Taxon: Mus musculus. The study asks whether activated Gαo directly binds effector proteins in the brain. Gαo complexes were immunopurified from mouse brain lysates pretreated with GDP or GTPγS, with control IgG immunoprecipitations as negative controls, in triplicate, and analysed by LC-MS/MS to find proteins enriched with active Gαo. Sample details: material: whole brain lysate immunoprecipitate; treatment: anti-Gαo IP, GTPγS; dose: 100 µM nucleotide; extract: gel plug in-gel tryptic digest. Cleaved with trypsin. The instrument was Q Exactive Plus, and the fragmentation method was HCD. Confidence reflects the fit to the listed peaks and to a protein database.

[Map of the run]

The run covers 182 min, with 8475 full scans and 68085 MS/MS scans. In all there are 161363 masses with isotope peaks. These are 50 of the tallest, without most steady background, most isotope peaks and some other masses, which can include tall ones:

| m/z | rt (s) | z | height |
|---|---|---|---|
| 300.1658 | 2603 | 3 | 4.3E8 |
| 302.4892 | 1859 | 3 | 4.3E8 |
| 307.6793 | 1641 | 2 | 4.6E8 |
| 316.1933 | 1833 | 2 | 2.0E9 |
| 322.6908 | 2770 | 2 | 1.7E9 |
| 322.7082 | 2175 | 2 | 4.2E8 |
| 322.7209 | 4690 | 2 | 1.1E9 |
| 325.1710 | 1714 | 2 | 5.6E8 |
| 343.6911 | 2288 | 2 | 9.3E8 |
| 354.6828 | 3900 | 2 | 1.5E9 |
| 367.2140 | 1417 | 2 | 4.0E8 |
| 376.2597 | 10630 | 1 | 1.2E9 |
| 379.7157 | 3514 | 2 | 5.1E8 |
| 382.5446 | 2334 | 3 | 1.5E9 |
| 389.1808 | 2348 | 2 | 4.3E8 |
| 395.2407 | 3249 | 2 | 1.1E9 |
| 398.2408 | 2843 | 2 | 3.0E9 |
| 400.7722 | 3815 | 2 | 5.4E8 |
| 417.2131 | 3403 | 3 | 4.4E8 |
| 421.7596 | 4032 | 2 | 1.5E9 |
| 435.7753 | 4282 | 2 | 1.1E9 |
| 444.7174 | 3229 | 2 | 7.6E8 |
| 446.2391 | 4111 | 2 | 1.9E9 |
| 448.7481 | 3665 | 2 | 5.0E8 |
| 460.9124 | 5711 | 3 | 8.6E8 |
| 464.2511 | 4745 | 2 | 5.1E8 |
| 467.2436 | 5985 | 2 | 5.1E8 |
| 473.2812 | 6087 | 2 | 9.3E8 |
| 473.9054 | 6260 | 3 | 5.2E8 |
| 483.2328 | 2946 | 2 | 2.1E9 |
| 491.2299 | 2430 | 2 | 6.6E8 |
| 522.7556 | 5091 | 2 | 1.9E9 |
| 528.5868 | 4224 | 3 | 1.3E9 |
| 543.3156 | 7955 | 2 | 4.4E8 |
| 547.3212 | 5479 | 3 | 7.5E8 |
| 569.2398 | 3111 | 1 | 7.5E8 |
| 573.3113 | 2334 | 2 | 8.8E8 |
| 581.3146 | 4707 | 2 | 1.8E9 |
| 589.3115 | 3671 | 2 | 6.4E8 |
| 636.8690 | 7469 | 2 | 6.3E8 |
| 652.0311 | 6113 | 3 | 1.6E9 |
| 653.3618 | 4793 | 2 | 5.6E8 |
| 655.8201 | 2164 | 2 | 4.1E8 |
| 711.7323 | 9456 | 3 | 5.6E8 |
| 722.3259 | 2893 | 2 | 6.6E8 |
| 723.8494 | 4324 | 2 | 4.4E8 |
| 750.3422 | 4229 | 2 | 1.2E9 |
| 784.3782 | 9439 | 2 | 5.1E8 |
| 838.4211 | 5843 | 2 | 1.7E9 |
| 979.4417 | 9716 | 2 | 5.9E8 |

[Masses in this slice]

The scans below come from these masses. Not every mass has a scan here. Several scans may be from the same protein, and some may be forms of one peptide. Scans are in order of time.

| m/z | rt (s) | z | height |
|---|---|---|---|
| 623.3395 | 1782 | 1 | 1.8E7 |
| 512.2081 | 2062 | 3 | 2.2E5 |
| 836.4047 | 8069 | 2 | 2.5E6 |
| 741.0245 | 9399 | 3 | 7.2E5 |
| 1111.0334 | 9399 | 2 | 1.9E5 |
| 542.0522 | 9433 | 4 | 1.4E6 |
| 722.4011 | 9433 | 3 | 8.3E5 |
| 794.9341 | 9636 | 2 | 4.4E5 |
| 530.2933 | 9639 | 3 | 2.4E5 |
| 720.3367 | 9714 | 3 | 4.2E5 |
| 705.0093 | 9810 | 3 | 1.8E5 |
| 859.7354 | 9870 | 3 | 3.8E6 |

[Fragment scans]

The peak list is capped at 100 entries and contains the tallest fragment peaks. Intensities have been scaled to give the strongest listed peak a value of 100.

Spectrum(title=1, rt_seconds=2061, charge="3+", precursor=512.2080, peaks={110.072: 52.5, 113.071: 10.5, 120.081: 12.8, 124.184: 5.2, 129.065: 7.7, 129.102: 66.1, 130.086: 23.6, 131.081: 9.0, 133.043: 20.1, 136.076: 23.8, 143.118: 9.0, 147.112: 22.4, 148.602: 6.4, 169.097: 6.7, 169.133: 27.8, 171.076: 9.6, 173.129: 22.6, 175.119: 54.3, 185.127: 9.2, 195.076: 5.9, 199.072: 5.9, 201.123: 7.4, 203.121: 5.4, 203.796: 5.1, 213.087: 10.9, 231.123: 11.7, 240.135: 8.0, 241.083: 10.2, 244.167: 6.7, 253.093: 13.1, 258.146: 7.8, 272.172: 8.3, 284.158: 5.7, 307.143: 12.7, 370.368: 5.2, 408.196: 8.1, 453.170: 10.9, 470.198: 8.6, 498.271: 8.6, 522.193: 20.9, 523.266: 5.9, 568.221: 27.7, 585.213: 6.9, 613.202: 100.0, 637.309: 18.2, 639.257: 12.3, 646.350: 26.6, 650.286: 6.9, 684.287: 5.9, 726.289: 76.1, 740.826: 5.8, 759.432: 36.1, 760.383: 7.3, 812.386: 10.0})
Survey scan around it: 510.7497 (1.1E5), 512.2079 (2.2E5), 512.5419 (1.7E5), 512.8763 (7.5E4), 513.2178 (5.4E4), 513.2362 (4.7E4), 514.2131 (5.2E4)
Top candidate: DHAEC[+57.0215]PVSAC[+57.0215]TC[+57.0215]K (very high)
From: GATOR2 complex protein MIOS (Mios, Q8VE19)
Peak annotations:
y1	147.11
y2	307.14
y4	568.22
y5	639.26
y6	726.29
b2	253.09
b4	453.17
b5	613.20
y1-H2O	129.10
y1-NH3	130.09
internal VSA-H2O	240.14
internal VSA	258.15
internal PVS	284.16
imm. H	110.07
imm. C(cam)	133.04

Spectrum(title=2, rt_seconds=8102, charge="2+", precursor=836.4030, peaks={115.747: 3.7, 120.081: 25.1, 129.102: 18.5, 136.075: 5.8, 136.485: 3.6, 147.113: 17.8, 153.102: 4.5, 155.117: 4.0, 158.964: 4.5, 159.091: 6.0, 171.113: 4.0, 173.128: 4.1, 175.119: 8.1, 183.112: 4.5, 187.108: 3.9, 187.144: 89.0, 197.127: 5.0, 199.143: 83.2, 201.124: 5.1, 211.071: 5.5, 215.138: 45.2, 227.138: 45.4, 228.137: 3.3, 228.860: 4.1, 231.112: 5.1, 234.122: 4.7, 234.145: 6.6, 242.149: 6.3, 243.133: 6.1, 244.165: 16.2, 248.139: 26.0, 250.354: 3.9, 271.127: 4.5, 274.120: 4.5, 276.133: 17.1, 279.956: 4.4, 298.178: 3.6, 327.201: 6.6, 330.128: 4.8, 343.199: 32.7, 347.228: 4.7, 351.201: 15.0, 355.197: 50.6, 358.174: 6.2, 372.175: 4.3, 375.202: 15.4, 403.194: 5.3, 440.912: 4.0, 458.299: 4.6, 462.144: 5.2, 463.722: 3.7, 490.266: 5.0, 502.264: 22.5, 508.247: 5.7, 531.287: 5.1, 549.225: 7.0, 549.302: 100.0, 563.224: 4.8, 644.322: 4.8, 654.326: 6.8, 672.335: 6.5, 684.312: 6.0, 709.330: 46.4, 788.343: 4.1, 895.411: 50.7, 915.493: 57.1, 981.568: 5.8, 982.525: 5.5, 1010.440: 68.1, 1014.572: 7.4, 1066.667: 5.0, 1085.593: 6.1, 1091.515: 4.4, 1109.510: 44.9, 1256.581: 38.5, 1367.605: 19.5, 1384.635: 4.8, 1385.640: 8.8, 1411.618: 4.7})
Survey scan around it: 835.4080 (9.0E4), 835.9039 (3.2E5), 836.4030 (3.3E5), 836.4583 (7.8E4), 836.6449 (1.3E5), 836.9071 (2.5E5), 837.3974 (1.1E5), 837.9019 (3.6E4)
Top candidate: TSVQFVDWC[+57.0215]PTGFK (high)
From: Tubulin alpha chain-like 3 (Tubal3, Q3UX10)
Peak annotations:
y1	147.11
y3	351.20
y5	549.30
y6	709.33
y7	895.41
y8	1010.44
y9	1109.51
y10	1256.58
y11	1384.64
y1-H2O	129.10
y5-H2O	531.29
y11-NH3	1367.61
y11-NH3++	684.31
internal VQF	375.20
internal PTGF	403.19
internal DWC[+57.0215]	462.14
imm. F	120.08
imm. W	159.09

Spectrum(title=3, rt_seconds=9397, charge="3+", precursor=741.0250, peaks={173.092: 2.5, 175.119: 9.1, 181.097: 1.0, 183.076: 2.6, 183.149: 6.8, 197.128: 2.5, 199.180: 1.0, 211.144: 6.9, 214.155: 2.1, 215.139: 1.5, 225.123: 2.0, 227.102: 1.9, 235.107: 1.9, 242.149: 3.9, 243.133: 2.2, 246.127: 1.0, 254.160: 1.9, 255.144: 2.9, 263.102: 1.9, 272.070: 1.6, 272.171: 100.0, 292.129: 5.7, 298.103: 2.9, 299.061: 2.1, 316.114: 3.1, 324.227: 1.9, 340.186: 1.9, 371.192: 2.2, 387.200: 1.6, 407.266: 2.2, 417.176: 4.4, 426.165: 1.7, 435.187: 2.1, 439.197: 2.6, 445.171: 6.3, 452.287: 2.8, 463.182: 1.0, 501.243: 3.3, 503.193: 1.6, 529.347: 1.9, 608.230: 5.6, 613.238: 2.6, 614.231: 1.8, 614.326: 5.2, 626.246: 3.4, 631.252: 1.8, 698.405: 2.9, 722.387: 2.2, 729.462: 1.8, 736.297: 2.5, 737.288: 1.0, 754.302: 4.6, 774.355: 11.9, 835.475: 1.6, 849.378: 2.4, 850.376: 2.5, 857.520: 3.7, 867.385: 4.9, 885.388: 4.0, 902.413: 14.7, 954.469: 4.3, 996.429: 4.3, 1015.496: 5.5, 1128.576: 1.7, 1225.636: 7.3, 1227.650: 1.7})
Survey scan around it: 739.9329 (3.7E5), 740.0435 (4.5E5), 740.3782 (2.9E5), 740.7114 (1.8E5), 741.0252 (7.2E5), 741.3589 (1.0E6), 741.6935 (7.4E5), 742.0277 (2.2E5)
Top candidate: EADFYQIEPLIQC[+57.0215]LNDPR (very high)
From: BTB/POZ domain-containing protein KCTD6 (Kctd6, Q8BNL5)
Peak annotations:
y1	175.12
y2	272.17
y3	387.20
y4	501.24
y5	614.33
y6	774.36
y7	902.41
y8	1015.50
y9	1128.58
y10	1225.64
b3	316.11
b4	463.18
b5	626.25
b6	754.30
b7	867.39
b8	996.43
y2-H2O	254.16
y2-NH3	255.14
y7-NH3	885.39
b2-H2O	183.08
b3-H2O	298.10
b4-H2O	445.17
b5-H2O	608.23
b6-H2O	736.30
b7-H2O	849.38
a2	173.09
a4	435.19
internal PL-CO	183.15
internal PL	211.14
internal QI-CO	214.16
internal IE-CO	215.14
internal IE-H2O	225.12
internal EP	227.10
internal DF-CO	235.11
internal QI	242.15
internal IE	243.13
internal DF	263.10
internal YQ	292.13
internal PLI	324.23
internal IEP	340.19
internal QIE	371.19
internal DFY	426.17
internal FYQ	439.20
internal PLIQ	452.29
internal C[+57.0215]LND	503.19
b7-H2O isotope	850.38

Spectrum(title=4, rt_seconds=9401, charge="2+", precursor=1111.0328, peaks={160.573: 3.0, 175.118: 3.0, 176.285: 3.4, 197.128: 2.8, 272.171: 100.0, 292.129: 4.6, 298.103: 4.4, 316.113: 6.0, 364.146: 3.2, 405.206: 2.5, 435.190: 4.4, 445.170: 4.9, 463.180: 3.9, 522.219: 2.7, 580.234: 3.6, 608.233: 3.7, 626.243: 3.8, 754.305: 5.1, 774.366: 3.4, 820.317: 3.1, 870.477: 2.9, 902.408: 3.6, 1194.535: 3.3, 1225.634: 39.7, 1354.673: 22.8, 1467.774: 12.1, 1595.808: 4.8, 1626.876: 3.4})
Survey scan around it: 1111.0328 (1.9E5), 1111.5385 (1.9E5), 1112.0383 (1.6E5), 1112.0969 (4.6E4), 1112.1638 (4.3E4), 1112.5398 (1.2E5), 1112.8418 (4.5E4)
Same neutral mass as scan 3, at another charge and at about the same time. Shared peaks include that scan's b3, b4, b5, b6, y1, y2, y7 and y10.
Top candidate: EADFYQIEPLIQC[+57.0215]LNDPR (very high)
From: BTB/POZ domain-containing protein KCTD6 (Kctd6, Q8BNL5)
Peak annotations:
y1	175.12
y2	272.17
y7	902.41
y10	1225.63
y11	1354.67
y12	1467.77
y13	1595.81
b3	316.11
b4	463.18
b5	626.24
b6	754.31
b3-H2O	298.10
b4-H2O	445.17
b5-H2O	608.23
a4	435.19
internal YQ	292.13

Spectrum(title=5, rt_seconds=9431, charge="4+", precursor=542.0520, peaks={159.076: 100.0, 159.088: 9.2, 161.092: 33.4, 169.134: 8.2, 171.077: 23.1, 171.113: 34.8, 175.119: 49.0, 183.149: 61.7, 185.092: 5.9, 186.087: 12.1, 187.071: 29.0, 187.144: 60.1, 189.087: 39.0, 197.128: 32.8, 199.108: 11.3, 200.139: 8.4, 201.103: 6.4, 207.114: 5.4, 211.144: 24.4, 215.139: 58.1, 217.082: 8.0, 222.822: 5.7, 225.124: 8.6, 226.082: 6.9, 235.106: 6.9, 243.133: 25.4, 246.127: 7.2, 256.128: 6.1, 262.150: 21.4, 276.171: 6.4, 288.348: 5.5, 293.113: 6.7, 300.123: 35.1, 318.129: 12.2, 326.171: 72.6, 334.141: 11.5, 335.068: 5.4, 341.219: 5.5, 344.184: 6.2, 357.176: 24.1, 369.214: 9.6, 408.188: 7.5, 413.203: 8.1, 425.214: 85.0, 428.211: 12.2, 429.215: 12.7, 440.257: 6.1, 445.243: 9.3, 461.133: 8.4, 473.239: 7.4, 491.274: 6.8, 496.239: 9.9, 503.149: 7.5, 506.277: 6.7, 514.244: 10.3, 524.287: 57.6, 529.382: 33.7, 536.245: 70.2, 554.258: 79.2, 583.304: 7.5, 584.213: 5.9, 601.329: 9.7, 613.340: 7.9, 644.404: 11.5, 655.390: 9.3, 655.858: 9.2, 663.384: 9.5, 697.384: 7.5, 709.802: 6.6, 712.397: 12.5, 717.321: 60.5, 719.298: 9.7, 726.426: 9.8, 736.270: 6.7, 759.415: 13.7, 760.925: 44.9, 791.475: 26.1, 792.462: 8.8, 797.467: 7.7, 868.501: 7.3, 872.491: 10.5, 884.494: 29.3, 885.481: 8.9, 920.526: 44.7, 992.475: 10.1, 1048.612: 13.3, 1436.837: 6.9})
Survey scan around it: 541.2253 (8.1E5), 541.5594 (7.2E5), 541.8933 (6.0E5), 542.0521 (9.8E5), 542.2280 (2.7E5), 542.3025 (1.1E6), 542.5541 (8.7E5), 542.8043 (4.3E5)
Top candidate: TSELTLPLDFKEFDLLRK (very high)
From: BTB/POZ domain-containing protein KCTD6 (Kctd6, Q8BNL5)
Peak annotations:
y4	529.38
y5	644.40
y6	791.48
y7	920.53
y8	1048.61
y10++	655.86
y11++	712.40
y12++	760.93
b2	189.09
b3	318.13
y3-NH3++	200.14
b2-H2O	171.08
b4-H2O	413.20
a2	161.09
internal PLD	326.17
internal PLDF	473.24
internal PLDFK	601.33

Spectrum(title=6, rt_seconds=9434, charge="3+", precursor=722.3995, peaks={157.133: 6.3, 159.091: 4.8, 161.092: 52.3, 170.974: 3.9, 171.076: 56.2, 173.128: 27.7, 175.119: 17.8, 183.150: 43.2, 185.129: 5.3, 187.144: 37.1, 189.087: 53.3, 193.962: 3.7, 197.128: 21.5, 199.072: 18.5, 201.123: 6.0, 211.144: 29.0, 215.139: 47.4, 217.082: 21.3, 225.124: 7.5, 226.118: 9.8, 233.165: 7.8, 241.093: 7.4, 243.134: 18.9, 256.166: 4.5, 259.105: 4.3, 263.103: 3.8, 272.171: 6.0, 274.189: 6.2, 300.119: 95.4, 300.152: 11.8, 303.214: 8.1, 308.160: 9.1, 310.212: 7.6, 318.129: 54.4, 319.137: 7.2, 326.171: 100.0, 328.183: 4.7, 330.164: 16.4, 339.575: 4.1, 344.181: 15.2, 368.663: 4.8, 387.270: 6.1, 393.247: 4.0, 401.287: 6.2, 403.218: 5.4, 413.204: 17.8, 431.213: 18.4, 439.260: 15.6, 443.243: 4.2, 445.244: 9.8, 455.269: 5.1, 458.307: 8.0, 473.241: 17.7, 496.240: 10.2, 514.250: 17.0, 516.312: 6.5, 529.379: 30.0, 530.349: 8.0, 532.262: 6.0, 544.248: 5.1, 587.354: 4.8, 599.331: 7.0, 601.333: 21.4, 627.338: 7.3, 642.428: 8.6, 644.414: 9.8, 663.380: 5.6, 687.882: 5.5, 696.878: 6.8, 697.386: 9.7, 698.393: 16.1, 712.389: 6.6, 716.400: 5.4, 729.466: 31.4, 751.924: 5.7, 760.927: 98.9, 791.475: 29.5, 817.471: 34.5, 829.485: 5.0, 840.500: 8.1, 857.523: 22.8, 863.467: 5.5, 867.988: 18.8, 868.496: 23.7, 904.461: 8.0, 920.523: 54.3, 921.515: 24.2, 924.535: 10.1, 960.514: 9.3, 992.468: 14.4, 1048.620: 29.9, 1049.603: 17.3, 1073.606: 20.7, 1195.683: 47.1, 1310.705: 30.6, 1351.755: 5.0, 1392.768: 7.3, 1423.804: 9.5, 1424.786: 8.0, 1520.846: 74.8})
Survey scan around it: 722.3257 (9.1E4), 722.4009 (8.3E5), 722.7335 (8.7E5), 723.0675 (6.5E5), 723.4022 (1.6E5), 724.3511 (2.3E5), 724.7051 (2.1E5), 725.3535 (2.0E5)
The same neutral mass as scan 5, in a different charge state and at about the same time. Shared peaks include scan 5's b3, y4, y5, y6, y7, y8, y11++ and y12++.
Top candidate: TSELTLPLDFKEFDLLRK (very high)
From: BTB/POZ domain-containing protein KCTD6 (Kctd6, Q8BNL5)
Peak annotations:
y2	303.21
y4	529.38
y5	644.41
y6	791.48
y7	920.52
y8	1048.62
y9	1195.68
y10	1310.71
y11	1423.80
y11++	712.39
y12	1520.85
y12++	760.93
y13++	817.47
y14++	867.99
y15++	924.54
b2	189.09
b3	318.13
b4	431.21
b5	532.26
y12-H2O++	751.92
b2-H2O	171.08
b3-H2O	300.12
b4-H2O	413.20
b5-H2O	514.25
b6-H2O	627.34
a2	161.09
a4	403.22
p-H2O+++	716.40
internal LP-CO	183.15
internal LT-CO	187.14
internal LT-H2O	197.13
internal SE-H2O	199.07
internal LP	211.14
internal LT	215.14
internal SE	217.08
internal EL-H2O	225.12
internal EL	243.13
internal DF	263.10
internal PLD	326.17
internal SEL	330.16
internal ELT	344.18
internal PLDF	473.24
internal PLDFK	601.33
y14++ isotope	868.50

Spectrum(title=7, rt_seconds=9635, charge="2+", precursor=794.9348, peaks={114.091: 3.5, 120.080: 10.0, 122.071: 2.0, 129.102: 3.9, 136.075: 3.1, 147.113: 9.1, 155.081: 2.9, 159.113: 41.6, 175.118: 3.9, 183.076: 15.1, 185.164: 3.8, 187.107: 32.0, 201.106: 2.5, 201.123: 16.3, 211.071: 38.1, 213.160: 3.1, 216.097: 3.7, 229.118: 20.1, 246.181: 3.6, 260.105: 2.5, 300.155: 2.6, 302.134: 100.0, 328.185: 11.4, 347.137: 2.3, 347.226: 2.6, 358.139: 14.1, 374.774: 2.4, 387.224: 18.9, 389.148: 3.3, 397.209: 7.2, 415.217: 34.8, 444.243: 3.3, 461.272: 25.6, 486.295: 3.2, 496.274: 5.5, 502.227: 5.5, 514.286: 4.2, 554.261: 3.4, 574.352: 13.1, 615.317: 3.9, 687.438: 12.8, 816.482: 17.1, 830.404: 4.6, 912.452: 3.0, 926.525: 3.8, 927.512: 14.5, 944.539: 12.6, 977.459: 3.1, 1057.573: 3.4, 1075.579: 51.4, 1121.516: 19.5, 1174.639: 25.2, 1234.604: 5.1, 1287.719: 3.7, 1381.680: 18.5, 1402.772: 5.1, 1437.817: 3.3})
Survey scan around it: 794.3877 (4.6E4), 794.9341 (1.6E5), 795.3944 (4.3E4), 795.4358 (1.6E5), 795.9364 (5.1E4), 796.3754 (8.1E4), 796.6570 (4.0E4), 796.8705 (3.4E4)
Top candidate: SVDLVMQELINTVK (very high)
From: Dynamin-3 (Dnm3, Q8BZ98)
Peak annotations:
y1	147.11
y2	246.18
y3	347.23
y4	461.27
y5	574.35
y6	687.44
y7	816.48
y8	944.54
y9	1075.58
y10	1174.64
y11	1287.72
y12	1402.77
b2	187.11
b3	302.13
b4	415.22
b5	514.29
y1-H2O	129.10
y4-NH3	444.24
y8-H2O	926.53
y8-NH3	927.51
y9-H2O	1057.57
b4-H2O	397.21
b5-H2O	496.27
a2	159.11
a4	387.22
a5	486.30
internal LV-CO	185.16
internal TV	201.12
internal LV	213.16
internal NT	216.10
internal DL	229.12
internal MQ	260.11
internal VDL	328.19
internal MQE	389.15

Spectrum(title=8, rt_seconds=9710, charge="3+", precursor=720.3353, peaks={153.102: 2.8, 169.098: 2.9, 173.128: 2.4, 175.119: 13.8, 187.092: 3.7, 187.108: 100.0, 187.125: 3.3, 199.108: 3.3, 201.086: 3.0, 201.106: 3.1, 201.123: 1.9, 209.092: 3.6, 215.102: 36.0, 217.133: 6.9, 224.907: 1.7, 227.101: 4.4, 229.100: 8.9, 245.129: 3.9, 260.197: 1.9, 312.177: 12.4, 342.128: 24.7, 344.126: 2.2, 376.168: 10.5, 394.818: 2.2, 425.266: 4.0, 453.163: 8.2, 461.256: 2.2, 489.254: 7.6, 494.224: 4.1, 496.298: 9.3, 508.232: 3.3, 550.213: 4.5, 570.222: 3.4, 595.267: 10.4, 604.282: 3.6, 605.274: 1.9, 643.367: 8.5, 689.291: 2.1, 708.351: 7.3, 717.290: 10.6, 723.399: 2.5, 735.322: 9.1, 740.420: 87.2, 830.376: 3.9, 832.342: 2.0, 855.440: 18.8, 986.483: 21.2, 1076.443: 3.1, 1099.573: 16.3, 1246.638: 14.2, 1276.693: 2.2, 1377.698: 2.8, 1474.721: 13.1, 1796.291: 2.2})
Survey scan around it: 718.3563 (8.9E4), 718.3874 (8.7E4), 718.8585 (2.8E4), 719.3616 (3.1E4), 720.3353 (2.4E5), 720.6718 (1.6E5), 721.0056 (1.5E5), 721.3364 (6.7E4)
Top candidate: DVEPEDPMFLMDPFAIHR (very high)
From: Myeloid leukemia factor 2 (Mlf2, Q99KX1)
Peak annotations:
y1	175.12
y2	312.18
y3	425.27
y4	496.30
y5	643.37
y6	740.42
y7	855.44
y8	986.48
y9	1099.57
y10	1246.64
y11	1377.70
y12	1474.72
b2	215.10
y6-NH3	723.40
a2	187.11
internal EP-CO	199.11
internal PM-CO	201.11
internal EP-H2O	209.09
internal PF-CO	217.13
internal EP	227.10
internal PM	229.10
internal PF	245.13
internal PED	342.13
internal DPM	344.13
internal PMF	376.17
internal PMFL	489.25
internal PEDPM	570.22
internal PEDPMF	717.29
internal PMFLMD	735.32

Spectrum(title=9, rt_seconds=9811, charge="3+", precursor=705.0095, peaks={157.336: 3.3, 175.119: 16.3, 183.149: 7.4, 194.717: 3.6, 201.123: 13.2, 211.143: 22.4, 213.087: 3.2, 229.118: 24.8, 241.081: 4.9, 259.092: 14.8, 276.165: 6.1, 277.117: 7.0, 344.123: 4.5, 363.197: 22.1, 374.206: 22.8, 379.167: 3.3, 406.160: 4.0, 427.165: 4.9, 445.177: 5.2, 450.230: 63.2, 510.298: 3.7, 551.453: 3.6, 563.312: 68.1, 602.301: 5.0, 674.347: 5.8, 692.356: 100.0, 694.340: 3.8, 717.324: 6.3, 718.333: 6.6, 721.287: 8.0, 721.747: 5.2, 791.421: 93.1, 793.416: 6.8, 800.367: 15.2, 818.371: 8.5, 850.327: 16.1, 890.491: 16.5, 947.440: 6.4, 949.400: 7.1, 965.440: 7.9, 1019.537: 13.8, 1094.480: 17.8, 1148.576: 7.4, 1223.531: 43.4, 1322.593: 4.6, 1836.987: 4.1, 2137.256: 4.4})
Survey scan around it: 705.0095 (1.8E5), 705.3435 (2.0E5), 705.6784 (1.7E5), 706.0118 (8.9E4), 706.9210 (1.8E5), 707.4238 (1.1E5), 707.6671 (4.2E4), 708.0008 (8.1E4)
Top candidate: PLYPMDTFEEVVELSSTR (very high)
From: BTB/POZ domain-containing protein KCTD6 (Kctd6, Q8BNL5)
Peak annotations:
y1	175.12
y2	276.17
y3	363.20
y4	450.23
y5	563.31
y6	692.36
y7	791.42
y8	890.49
y9	1019.54
y10	1148.58
b2	211.14
b3	374.21
b5	602.30
b6	717.32
b7	818.37
b8	965.44
b9	1094.48
b10	1223.53
b11	1322.59
y6-H2O	674.35
b7-H2O	800.37
a2	183.15
internal LS	201.12
internal EV	229.12
internal EE-H2O	241.08
internal EE	259.09
internal FE	277.12
internal FEE	406.16
internal PMDTFE	721.29

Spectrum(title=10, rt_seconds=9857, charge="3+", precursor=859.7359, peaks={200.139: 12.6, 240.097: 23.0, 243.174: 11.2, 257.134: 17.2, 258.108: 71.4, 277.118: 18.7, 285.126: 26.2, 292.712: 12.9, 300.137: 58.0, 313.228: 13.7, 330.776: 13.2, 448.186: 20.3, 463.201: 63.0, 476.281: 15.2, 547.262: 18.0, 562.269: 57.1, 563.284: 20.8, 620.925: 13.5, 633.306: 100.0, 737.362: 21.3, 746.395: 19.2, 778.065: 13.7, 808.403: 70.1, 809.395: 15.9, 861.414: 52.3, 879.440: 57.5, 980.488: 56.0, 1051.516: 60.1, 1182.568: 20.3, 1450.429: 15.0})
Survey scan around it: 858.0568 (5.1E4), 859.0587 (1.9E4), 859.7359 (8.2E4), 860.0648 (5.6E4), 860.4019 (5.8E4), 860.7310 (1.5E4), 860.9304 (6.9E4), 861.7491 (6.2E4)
Top candidate: none found

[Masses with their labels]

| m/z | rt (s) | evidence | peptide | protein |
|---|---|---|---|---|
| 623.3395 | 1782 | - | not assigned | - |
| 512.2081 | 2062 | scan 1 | DHAEC[+57.0215]PVSAC[+57.0215]TC[+57.0215]K | Mios |
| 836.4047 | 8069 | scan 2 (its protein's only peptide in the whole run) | TSVQFVDWC[+57.0215]PTGFK | Tubal3 (rests on one peptide) |
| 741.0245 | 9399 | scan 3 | EADFYQIEPLIQC[+57.0215]LNDPR | Kctd6 |
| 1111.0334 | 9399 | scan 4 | EADFYQIEPLIQC[+57.0215]LNDPR | Kctd6 |
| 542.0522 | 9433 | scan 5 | TSELTLPLDFKEFDLLRK | Kctd6 |
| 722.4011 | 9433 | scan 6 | TSELTLPLDFKEFDLLRK | Kctd6 |
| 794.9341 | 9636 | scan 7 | SVDLVMQELINTVK | Dnm3 |
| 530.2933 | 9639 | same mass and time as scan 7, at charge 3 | SVDLVMQELINTVK | Dnm3 |
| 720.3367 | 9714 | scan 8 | DVEPEDPMFLMDPFAIHR | Mlf2 |
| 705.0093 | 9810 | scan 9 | PLYPMDTFEEVVELSSTR | Kctd6 |
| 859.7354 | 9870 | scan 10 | not assigned | - |

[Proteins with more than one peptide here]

- Scans 3, 4, 5, 6 and 9: 3 peptides of BTB/POZ domain-containing protein KCTD6 (Kctd6, Q8BNL5). These scans cover residues 74-127 of its 237 residues.